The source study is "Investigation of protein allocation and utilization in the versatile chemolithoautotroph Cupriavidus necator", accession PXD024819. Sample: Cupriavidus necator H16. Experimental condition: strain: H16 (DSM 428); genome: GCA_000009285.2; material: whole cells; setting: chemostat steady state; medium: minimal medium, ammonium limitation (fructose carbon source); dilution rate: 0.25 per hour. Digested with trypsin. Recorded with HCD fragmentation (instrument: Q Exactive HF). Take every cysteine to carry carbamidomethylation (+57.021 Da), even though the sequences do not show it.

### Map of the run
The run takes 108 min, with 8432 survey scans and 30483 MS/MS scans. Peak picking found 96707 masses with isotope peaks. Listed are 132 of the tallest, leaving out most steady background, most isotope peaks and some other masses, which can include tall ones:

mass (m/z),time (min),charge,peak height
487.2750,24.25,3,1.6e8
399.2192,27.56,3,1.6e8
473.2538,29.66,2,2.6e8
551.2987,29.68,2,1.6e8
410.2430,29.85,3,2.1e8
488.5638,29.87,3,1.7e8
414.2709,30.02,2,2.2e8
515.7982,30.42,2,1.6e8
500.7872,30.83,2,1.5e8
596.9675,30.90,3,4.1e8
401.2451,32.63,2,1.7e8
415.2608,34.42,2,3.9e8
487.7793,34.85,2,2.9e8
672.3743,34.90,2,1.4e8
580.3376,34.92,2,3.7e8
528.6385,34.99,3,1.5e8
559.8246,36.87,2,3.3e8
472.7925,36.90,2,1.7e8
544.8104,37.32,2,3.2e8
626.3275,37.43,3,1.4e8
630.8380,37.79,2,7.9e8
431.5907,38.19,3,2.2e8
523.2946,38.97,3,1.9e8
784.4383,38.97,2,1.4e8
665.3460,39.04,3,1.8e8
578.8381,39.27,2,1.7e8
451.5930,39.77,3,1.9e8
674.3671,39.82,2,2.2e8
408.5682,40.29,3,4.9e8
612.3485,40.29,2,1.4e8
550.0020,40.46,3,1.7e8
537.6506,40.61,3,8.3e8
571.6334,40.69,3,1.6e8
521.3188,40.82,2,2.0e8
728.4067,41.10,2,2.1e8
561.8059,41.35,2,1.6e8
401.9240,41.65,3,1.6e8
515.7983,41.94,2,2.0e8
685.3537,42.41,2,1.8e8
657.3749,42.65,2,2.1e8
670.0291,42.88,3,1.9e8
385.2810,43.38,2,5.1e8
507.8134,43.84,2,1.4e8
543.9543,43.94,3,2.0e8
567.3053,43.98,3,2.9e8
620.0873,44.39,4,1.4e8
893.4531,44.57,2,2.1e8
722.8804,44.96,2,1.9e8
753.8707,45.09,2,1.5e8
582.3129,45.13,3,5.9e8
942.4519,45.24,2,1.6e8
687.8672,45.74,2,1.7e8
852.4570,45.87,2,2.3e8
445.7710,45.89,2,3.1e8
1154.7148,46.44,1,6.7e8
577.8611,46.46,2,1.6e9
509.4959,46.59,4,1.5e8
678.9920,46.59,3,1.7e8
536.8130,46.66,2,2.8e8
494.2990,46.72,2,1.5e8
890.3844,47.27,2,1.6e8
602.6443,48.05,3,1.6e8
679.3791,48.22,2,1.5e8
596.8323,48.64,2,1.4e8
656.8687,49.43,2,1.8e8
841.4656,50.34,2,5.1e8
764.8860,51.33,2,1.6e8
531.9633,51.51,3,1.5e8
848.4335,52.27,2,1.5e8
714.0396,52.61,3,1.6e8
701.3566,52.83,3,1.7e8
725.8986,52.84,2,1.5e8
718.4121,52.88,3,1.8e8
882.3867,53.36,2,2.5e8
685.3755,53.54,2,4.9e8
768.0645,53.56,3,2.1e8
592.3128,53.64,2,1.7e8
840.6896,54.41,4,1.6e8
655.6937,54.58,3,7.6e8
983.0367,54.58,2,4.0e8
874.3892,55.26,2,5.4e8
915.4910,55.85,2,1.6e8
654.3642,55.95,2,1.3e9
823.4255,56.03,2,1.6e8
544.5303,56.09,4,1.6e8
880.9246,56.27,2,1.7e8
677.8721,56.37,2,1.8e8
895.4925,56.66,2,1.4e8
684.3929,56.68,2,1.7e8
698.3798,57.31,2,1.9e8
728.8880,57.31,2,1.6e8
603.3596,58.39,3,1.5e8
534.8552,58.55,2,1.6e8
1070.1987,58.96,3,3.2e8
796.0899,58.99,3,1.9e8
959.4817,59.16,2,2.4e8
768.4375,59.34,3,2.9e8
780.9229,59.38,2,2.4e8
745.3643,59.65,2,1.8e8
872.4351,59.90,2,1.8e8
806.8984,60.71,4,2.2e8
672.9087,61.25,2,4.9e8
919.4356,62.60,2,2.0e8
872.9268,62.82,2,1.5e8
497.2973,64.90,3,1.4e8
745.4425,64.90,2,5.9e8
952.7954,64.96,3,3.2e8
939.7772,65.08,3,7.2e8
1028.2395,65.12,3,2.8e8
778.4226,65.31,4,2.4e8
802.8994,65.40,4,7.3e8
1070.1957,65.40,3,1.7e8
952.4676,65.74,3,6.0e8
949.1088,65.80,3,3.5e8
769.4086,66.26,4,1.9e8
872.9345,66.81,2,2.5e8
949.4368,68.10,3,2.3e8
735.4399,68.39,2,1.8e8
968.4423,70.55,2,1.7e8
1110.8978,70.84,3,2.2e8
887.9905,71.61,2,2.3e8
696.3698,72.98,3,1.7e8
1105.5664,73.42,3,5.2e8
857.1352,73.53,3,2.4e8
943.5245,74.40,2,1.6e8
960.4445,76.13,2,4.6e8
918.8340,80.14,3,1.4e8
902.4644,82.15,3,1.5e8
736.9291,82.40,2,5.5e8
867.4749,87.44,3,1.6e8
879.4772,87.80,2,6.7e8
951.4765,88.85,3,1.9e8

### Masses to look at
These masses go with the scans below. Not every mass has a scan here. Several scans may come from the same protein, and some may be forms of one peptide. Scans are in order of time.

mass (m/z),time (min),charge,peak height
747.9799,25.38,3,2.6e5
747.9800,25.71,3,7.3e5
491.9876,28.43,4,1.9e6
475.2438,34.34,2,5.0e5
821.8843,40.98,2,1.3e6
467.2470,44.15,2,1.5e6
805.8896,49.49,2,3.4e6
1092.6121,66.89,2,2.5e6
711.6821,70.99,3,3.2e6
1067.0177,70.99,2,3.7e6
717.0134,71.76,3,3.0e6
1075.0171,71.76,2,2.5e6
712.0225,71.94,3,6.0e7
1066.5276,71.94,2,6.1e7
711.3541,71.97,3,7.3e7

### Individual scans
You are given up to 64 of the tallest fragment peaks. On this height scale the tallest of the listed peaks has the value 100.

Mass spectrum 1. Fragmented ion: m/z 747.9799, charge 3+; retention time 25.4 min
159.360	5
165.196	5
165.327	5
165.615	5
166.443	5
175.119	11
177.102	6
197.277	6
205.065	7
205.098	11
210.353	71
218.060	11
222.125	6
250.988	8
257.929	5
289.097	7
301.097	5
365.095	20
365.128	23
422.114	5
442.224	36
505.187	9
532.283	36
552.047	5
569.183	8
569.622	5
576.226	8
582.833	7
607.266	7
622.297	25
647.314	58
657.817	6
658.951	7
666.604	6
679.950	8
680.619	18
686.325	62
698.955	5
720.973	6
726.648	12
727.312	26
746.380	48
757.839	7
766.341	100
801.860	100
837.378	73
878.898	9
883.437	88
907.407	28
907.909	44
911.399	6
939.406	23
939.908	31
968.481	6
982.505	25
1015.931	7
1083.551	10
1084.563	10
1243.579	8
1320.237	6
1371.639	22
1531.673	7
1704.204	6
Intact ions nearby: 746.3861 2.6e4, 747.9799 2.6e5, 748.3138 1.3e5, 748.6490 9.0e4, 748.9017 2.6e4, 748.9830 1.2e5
Explained peaks: y14++ (766.341); y15++ (801.860); y8 (883.437); y16++ (837.378); y13++ (686.325); y6 (647.314); y7 (746.380); y18-CH4SO++ iso1 (907.909); y5 (532.283); y8++ (442.224); y18++ iso1 (939.908); y18-CH4SO++ (907.407); y9 (982.505); y11++ (622.297); b3 (365.128); y18++ (939.406); y13 (1371.639); int(CGM[Oxidation]) (365.095); p-CH4SO+++ (726.648); int(GC) (218.060); y1 (175.119); b2 (205.098); y10 iso1 (1084.563); y10 (1083.551); b5-CH4SO (505.187); y11 (1243.579); b5 (569.183); b6-CH4SO (576.226); y19+++ (679.950); y14 (1531.673); int(GM[Oxidation]) (205.065); int(ACG) (289.097); y12++ (657.817); a2 (177.102); y20+++ (698.955); int(GCGM[Oxidation]) (422.114)
Call: FGCGM[Oxidation]AACGACTVHVN[Deamidated]GQATR (almost certain, 99%)
From: (2Fe-2S)-binding protein (coxS2, Q0KDS3)

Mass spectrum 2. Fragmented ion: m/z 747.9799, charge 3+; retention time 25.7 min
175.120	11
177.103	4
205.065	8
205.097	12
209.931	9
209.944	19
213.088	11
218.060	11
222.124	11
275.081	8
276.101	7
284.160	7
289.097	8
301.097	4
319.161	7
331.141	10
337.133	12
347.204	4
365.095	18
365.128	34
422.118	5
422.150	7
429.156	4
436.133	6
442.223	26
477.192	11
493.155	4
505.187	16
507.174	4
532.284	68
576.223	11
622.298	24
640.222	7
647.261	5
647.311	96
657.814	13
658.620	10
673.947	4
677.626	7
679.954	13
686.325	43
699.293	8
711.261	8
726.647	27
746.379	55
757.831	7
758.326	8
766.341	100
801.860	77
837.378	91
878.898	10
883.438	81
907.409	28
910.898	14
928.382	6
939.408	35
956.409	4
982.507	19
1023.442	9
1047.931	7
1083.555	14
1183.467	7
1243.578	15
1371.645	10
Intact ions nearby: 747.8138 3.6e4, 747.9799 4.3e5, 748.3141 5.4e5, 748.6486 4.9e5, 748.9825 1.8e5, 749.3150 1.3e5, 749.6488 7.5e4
The same precursor as scan 1 and at about the same time. The peaks in common include that scan's y12++, y13, y13++, y14++, y15++, y16++, y18++ and y19+++.
Explained peaks: y14++ (766.341); y6 (647.311); y16++ (837.378); y8 (883.438); y15++ (801.860); y5 (532.284); y7 (746.379); y13++ (686.325); y18++ (939.408); b3 (365.128); y18-CH4SO++ (907.409); p-CH4SO+++ (726.647); y8++ (442.223); y11++ (622.298); y9 (982.507); int(CGM[Oxidation]) (365.095); b5-CH4SO (505.187); y11 (1243.578); y10 (1083.555); y17++ (910.898); y12++ (657.814); y19+++ (679.954); b2 (205.097); a3 (337.133); y1 (175.120); b6-CH4SO (576.223); int(GC) (218.060); y17-CH4SO++ (878.898); y13 (1371.645); int(GCG) (275.081); y14-NH3++ iso1 (758.326); int(GM[Oxidation]) (205.065); int(ACG) (289.097); b7 (711.261); b4 (422.150); int(GM[Oxidation]A) (276.101); b6 (640.222); y20++ (1047.931); y14-NH3++ (757.831); int(CGM[Oxidation]A) (436.133); int(GCGM[Oxidation]) (422.118); b7-CH4SO (647.261); a2 (177.103); y3 (347.204)
Call: FGCGM[Oxidation]AACGACTVHVN[Deamidated]GQATR (almost certain, 99%)
From: (2Fe-2S)-binding protein (coxS2, Q0KDS3)

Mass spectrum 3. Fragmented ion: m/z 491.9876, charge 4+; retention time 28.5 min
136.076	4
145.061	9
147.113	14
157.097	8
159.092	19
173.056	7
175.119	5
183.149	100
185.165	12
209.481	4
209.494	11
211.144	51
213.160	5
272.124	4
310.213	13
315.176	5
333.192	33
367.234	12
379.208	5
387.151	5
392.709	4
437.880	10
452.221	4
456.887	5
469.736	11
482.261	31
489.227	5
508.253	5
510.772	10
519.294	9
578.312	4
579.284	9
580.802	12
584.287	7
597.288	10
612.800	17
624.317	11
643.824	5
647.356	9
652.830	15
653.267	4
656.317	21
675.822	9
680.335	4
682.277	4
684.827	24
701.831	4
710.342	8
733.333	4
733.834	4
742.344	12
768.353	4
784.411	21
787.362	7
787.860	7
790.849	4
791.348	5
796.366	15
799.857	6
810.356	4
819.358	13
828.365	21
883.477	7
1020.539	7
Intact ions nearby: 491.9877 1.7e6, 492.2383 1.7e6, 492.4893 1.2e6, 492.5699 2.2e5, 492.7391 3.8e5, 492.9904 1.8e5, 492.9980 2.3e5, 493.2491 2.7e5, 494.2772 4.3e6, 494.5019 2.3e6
Explained peaks: none
Call: no peptide assigned

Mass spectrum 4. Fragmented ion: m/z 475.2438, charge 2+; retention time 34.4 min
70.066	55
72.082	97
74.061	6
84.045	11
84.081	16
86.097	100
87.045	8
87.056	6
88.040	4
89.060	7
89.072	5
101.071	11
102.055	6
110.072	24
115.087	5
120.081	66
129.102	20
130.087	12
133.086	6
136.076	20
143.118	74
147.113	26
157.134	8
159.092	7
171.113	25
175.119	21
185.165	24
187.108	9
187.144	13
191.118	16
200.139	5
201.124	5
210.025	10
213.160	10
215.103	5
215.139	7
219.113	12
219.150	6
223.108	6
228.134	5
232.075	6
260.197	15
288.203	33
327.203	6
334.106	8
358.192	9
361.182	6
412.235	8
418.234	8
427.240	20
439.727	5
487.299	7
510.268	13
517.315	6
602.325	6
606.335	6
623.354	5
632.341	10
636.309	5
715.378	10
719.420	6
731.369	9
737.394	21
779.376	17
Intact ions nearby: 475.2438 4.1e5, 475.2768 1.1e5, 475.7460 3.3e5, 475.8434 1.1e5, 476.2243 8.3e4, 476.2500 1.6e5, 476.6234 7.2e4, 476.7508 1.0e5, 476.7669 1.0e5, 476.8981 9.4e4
Explained peaks: imm(L/I) (86.097); imm(V) (72.082); a2 (143.118); y1 (147.113); b2 (171.113); y1-H2O (129.102); y6 (779.376); imm(K-NH3) (84.081); y2 (260.197); y1-NH3 (130.087); y5 (632.341); y6-CH4SO (715.378); int(M[Oxidation]DA) (334.106); imm(W) (159.092); y4 (517.315); y7++ (439.727); imm(D) (88.040)
Call: AVM[Oxidation]DAWLK (almost certain, 99%)
From: (2Fe-2S)-binding protein (coxS2, Q0KDS3)

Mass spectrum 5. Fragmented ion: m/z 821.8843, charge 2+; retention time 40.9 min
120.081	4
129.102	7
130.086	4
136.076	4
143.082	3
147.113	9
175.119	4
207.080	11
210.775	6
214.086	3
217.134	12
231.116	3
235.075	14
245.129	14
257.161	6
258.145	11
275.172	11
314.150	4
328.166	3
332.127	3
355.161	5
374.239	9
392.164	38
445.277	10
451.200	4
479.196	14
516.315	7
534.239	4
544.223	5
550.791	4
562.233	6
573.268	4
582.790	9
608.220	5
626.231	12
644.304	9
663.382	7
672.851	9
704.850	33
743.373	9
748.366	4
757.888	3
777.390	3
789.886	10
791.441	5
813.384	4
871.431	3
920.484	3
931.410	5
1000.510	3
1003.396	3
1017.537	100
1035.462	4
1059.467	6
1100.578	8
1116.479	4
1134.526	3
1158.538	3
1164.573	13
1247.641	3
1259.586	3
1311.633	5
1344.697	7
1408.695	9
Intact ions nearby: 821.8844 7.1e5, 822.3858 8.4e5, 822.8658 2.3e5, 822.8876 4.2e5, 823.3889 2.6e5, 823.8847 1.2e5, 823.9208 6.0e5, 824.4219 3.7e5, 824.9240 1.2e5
Explained peaks: y9 (1017.537); int(PFM[Oxidation]) (392.164); y12++ (704.850); int(PF) (245.129); b2 (235.075); b4 (479.196); y10 (1164.573); b5 (626.231); int(PF-CO) (217.134); y2-NH3 (258.145); a2 (207.080); y2 (275.172); p-CH4SO++ (789.886); y4 (445.277); y12 (1408.695); int(PEQFAA) (644.304); y12-CH4SO++ (672.851); y3 (374.239); y10++ (582.790); y1 (147.113); y10-CH4SO (1100.578); y1-H2O (129.102); y6 (663.382); y5 (516.315); y12-CH4SO (1344.697); y2-H2O (257.161); b5-CH4SO (562.233); y7 (791.441); int(PEQ) (355.161); b5-H2O (608.220); y11 (1311.633); y10-CH4SO++ (550.791); imm(F) (120.081); a4 (451.200); y1-NH3 (130.086); int(PEQFA) (573.268); y13++ (748.366); int(AA) (143.082); y9-NH3 (1000.510); y11-CH4SO (1247.641); y8 (920.484); b3 (332.127)
Call: M[Oxidation]SPFM[Oxidation]PEQFAAVQK (almost certain, 99%)
From: Phasin (PHA-granule associated protein) (phaP3, Q0K9Q2)

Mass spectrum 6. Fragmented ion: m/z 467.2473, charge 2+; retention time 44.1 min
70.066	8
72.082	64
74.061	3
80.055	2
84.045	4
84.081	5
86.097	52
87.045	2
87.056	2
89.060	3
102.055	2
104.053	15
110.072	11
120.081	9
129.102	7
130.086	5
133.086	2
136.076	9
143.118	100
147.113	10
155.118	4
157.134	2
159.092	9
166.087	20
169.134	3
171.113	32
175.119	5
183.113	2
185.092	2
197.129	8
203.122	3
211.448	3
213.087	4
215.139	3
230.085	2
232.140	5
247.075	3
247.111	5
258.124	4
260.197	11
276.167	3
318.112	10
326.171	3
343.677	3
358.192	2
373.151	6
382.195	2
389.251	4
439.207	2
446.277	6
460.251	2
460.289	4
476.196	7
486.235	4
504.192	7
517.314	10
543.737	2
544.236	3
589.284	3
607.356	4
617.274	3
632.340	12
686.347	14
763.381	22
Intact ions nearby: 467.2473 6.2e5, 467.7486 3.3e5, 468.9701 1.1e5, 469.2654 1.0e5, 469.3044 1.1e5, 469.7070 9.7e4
Relative to scan 4, this peptide measures about 15.99 Da lighter. The peaks in common include that scan's b2, y1, y2, y4 and y5. Shifted by that mass: scan 4's y6 to 763.381.
Explained peaks: a2 (143.118); imm(V) (72.082); imm(L/I) (86.097); b2 (171.113); y6 (763.381); imm(M) (104.053); y5 (632.340); y2 (260.197); y4 (517.314); y1 (147.113); int(MDA) (318.112); imm(W) (159.092); int(MDAW) (504.192); y1-H2O (129.102); int(DAW) (373.151); y3 (446.277); y1-NH3 (130.086); imm(K-NH3) (84.081); int(AW) (258.124); int(DAWL) (486.235); int(MD) (247.075); y6++ (382.195)
Call: AVMDAWLK (almost certain, 99%)
From: (2Fe-2S)-binding protein (coxS2, Q0KDS3)

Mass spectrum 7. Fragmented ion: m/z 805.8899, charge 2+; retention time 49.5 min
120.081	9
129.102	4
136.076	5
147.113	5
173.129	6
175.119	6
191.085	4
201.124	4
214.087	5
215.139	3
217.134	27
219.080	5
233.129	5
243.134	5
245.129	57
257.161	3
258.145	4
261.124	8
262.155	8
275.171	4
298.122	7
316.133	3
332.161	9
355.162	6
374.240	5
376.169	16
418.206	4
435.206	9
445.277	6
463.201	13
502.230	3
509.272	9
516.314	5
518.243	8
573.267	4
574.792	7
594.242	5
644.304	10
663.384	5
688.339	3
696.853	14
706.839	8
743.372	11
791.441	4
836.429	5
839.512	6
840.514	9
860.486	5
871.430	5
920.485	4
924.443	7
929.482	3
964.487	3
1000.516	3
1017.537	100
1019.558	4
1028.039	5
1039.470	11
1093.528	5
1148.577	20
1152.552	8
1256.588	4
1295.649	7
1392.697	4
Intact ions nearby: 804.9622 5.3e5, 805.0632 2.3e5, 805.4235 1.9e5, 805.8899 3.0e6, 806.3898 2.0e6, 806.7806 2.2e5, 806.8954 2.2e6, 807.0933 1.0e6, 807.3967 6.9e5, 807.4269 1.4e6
Relative to scan 5, the neutral mass is about 31.99 Da lighter. Recurring here: that scan's y2, y3, y4, y5, y6, y7, y8 and y9. Moved by the same mass: scan 5's b5 to 594.242.
Explained peaks: y9 (1017.537); int(PF) (245.129); int(PF-CO) (217.134); y10 (1148.577); int(PFM) (376.169); y12++ (696.853); b4 (463.201); int(PEQFAA) (644.304); int(SPF) (332.161); imm(F) (120.081); y9++ (509.272); a4 (435.206); y10++ (574.792); b3-H2O (298.122); y11 (1295.649); y4 (445.277); int(PEQ) (355.162); y1 (147.113); y5 (516.314); y6 (663.384); b2 (219.080); b5 (594.242); y3 (374.240); y1-H2O (129.102); a2 (191.085); y12 (1392.697); y7 (791.441); y8 (920.485); y2 (275.171); y2-NH3 (258.145); int(PEQFA) (573.267); int(QFAA) (418.206); y2-H2O (257.161); b3 (316.133); int(PEQF) (502.230); y9-NH3 (1000.516); y12-NH3++ (688.339)
Call: MSPFMPEQFAAVQK (almost certain, 99%)
From: Phasin (PHA-granule associated protein) (phaP3, Q0K9Q2)

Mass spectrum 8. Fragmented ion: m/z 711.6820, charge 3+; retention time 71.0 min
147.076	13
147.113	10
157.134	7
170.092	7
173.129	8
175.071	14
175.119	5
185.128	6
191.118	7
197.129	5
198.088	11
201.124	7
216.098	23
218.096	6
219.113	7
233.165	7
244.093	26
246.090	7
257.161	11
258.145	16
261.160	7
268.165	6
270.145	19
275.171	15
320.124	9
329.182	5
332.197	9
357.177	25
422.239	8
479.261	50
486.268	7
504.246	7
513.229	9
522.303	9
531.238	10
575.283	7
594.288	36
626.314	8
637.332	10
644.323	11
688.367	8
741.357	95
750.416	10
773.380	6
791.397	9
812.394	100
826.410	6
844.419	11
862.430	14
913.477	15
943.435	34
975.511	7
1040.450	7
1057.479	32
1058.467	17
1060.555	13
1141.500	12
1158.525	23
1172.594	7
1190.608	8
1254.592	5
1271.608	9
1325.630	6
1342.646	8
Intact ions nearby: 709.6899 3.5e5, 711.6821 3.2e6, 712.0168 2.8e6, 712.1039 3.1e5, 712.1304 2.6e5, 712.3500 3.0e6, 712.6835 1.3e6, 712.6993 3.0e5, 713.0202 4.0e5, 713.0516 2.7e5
Explained peaks: y7 (812.394); y6 (741.357); y4 (479.261); y5 (594.288); y8 (943.435); y9 (1057.479); int(N[Deamidated]Q) (244.093); int(LN[Deamidated]Q) (357.177); int(TN) (216.098); y10 (1158.525); b3-H2O (270.145); y2-NH3 (258.145); y2 (275.171); b8 (862.430); b2 (175.071); a2 (147.076); y10-NH3 (1141.500); b8-H2O (844.419); y2-H2O (257.161); b6 (644.323); int(TN-H2O) (198.088); y1 (147.113); b5 (531.238); int(LFA) (332.197); int(FDG) (320.124); b7 (791.397); y11 (1271.608); b5-H2O (513.229); y3 (422.239); b11 (1190.608); int(SL-CO) (173.129); b6-H2O (626.314); y12 (1342.646); int(FA) (219.113); int(FA-CO) (191.118); int(LF) (261.160); y9-NH3 (1040.450); int(N[Deamidated]QLF) (504.246); int(LF-CO) (233.165); int(SL) (201.124); b9 (975.511); int(NM) (246.090); int(AL-CO) (157.134); b11-H2O (1172.594); b7-H2O (773.380); int(NM-CO) (218.096); y12-NH3 (1325.630); int(AL) (185.128); int(LTN) (329.182); y11-NH3 (1254.592)
Call: SSLN[Deamidated]QLFALTNMAFDGFQK (highly likely, 90%); else SSLNQ[Deamidated]LFALTNMAFDGFQK (less likely, 5%)
These differ only in where the modification sits.
From: Phasin (PHA-granule associated protein) (phaP3, Q0K9Q2)

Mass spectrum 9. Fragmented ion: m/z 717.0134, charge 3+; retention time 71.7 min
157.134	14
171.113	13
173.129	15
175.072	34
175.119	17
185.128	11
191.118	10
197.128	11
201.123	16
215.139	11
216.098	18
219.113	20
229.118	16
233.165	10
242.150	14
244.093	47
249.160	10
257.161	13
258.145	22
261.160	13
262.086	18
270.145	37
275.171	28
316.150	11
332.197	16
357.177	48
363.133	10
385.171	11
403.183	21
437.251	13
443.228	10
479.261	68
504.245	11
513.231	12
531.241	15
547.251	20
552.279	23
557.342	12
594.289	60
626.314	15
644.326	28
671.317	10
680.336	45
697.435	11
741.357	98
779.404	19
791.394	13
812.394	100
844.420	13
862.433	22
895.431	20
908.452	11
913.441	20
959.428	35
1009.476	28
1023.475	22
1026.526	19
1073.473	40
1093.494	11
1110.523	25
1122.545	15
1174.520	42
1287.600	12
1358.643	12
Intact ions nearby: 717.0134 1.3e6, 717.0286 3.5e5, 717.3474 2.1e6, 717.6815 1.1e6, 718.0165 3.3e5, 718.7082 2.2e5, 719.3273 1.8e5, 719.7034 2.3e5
Compared with scan 8, this peptide measures about 15.99 Da heavier. Recurring here: that scan's b6, b7, b8, y2, y4, y5, y6 and y7. Shifted by that mass: that scan's y8 to 959.428, y9 to 1073.473, y10 to 1174.520, y11 to 1287.600, y12 to 1358.643.
Explained peaks: y7 (812.394); y6 (741.357); y4 (479.261); y5 (594.289); int(LN[Deamidated]Q) (357.177); int(N[Deamidated]Q) (244.093); y10 (1174.520); y9 (1073.473); b3-H2O (270.145); y8 (959.428); b2 (175.072); b6 (644.326); y2 (275.171); y9-CH4SO (1009.476); y10-CH4SO (1110.523); y2-NH3 (258.145); b8 (862.433); b4 (403.183); int(FA) (219.113); y8-CH4SO (895.431); int(NM[Oxidation]) (262.086); int(TN) (216.098); int(LN[Deamidated]) (229.118); int(LFA) (332.197); int(SL) (201.123); b6-H2O (626.314); b5 (531.241); int(SL-CO) (173.129); int(AL-CO) (157.134); int(QL) (242.150); int(LF) (261.160); b7 (791.394); y2-H2O (257.161); b8-H2O (844.420); y11 (1287.600); y12 (1358.643); b5-H2O (513.231); int(LT) (215.139); int(AL) (185.128); int(LT-H2O) (197.128); int(N[Deamidated]QLF) (504.245); b4-H2O (385.171); int(SLN[Deamidated]) (316.150); int(LF-CO) (233.165); int(FA-CO) (191.118); int(TNM[Oxidation]) (363.133); y12-NH3++ (671.317)
Call: SSLN[Deamidated]QLFALTNM[Oxidation]AFDGFQK (almost certain, 98%)
From: Phasin (PHA-granule associated protein) (phaP3, Q0K9Q2)

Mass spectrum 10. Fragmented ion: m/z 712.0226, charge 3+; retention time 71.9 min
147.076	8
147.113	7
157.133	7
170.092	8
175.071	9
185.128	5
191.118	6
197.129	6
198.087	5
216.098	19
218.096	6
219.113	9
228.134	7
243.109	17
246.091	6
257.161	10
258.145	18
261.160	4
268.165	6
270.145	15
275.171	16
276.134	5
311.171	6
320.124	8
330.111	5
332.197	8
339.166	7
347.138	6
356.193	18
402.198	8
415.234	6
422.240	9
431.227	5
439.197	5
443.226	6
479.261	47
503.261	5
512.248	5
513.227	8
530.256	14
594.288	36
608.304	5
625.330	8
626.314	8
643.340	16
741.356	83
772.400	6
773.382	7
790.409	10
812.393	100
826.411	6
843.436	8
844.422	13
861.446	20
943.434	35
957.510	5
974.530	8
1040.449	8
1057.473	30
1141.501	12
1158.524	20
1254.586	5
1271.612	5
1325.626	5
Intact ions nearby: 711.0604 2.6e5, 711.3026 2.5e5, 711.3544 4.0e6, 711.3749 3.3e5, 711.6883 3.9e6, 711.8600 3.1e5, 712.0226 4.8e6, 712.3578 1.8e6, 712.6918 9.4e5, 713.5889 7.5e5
Explained peaks: y7 (812.393); y6 (741.356); y4 (479.261); y5 (594.288); y8 (943.434); y9 (1057.473); y10 (1158.524); b8 (861.446); int(TN) (216.098); y2-NH3 (258.145); int(LNQ) (356.193); int(NQ) (243.109); b6 (643.340); y2 (275.171); b3-H2O (270.145); b5 (530.256); b8-NH3 (844.422); y10-NH3 (1141.501); y2-H2O (257.161); b7 (790.409); b2 (175.071); int(FA) (219.113); y3 (422.240); a2 (147.076); y9-NH3 (1040.449); int(FDG) (320.124); b8-H2O (843.436); b6-NH3 (626.314); b6-H2O (625.330); b4 (402.198); b5-NH3 (513.227); int(LFA) (332.197); b9 (974.530); y1 (147.113); b7-NH3 (773.382); int(AL-CO) (157.133); int(LN) (228.134); int(NM) (246.091); int(FA-CO) (191.118); int(TNM) (347.138); int(NM-CO) (218.096); int(SLNQ) (443.226); b7-H2O (772.400); int(AL) (185.128); b5-H2O (512.248); y12-NH3 (1325.626); int(TN-H2O) (198.087); int(NQLF) (503.261); y11 (1271.612); int(FQ) (276.134); y11-NH3 (1254.586); b9-NH3 (957.510); int(LF) (261.160)
Call: SSLNQLFALTNMAFDGFQK isolated at M+2 (almost certain, 99%)
From: Phasin (PHA-granule associated protein) (phaP3, Q0K9Q2)

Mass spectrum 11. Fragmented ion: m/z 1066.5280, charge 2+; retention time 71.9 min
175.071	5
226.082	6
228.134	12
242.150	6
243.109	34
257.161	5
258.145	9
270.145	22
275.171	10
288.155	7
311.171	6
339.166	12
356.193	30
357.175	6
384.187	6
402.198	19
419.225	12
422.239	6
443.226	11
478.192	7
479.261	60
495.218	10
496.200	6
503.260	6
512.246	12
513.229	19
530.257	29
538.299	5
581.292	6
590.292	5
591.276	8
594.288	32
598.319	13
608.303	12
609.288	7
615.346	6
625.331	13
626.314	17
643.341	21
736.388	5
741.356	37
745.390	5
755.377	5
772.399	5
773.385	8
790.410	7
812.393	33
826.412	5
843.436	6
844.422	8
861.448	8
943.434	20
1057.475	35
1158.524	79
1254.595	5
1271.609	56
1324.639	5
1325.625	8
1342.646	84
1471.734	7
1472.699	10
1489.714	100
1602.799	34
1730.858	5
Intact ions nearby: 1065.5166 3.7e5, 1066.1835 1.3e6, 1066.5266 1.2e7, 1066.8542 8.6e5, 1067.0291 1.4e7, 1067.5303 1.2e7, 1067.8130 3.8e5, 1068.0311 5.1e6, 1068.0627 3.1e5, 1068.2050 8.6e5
Relative to scan 8, this peptide measures about 0.98 Da lighter. Recurring here: scan 8's y5, y6, y7, y8, y9, y10, y11 and y12. Moved by the same mass: that scan's b5 to 530.257, b6 to 643.341, b7 to 790.410, b8 to 861.448.
Explained peaks: y13 (1489.714); y12 (1342.646); y10 (1158.524); y4 (479.261); y11 (1271.609); y6 (741.356); y9 (1057.475); y14 (1602.799); int(NQ) (243.109); y7 (812.393); y5 (594.288); int(LNQ) (356.193); b5 (530.257); b3-H2O (270.145); b6 (643.341); y8 (943.434); b4 (402.198); b5-NH3 (513.229); b6-NH3 (626.314); b6-H2O (625.331); b5-H2O (512.246); int(LN) (228.134); int(SLNQ) (443.226); y2 (275.171); y13-NH3 (1472.699); y2-NH3 (258.145); b8 (861.448); b8-NH3 (844.422); y12-NH3 (1325.625); b7-NH3 (773.385); b3 (288.155); b7 (790.410); b8-H2O (843.436); b4-H2O (384.187); int(NQLF) (503.260); int(QL) (242.150); y3 (422.239); a6 (615.346); y12-H2O (1324.639); b2 (175.071); b7-H2O (772.399); y15 (1730.858); y2-H2O (257.161)
Call: SSLNQLFALTNMAFDGFQK (almost certain, 99%)
From: Phasin (PHA-granule associated protein) (phaP3, Q0K9Q2)

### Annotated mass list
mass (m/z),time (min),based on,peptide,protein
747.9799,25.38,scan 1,FGCGM[Oxidation]AACGACTVHVN[Deamidated]GQATR,coxS2
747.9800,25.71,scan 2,FGCGM[Oxidation]AACGACTVHVN[Deamidated]GQATR,coxS2
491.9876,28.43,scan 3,unlabelled,-
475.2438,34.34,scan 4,AVM[Oxidation]DAWLK,coxS2
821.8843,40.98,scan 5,M[Oxidation]SPFM[Oxidation]PEQFAAVQK,phaP3
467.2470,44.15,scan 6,AVMDAWLK,coxS2
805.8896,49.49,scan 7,MSPFMPEQFAAVQK,phaP3
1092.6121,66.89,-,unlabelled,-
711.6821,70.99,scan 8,SSLN[Deamidated]QLFALTNMAFDGFQK (site uncertain),phaP3
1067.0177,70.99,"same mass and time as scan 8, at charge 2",SSLN[Deamidated]QLFALTNMAFDGFQK (site uncertain),phaP3
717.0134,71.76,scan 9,SSLN[Deamidated]QLFALTNM[Oxidation]AFDGFQK,phaP3
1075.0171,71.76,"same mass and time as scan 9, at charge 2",SSLN[Deamidated]QLFALTNM[Oxidation]AFDGFQK,phaP3
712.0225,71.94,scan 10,SSLNQLFALTNMAFDGFQK isolated at M+2,phaP3
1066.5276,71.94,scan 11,SSLNQLFALTNMAFDGFQK,phaP3
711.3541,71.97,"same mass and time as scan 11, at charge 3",SSLNQLFALTNMAFDGFQK,phaP3

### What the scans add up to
- Scans 1, 2, 4 and 6: 2 peptides of (2Fe-2S)-binding protein (coxS2, Q0KDS3). These scans cover residues 38-58 and 86-93 of its 154 residues.
- Scans 5, 7, 8, 9, 10 and 11: 2 peptides of Phasin (PHA-granule associated protein) (phaP3, Q0K9Q2). These scans cover residues 1-33 of its 185 residues.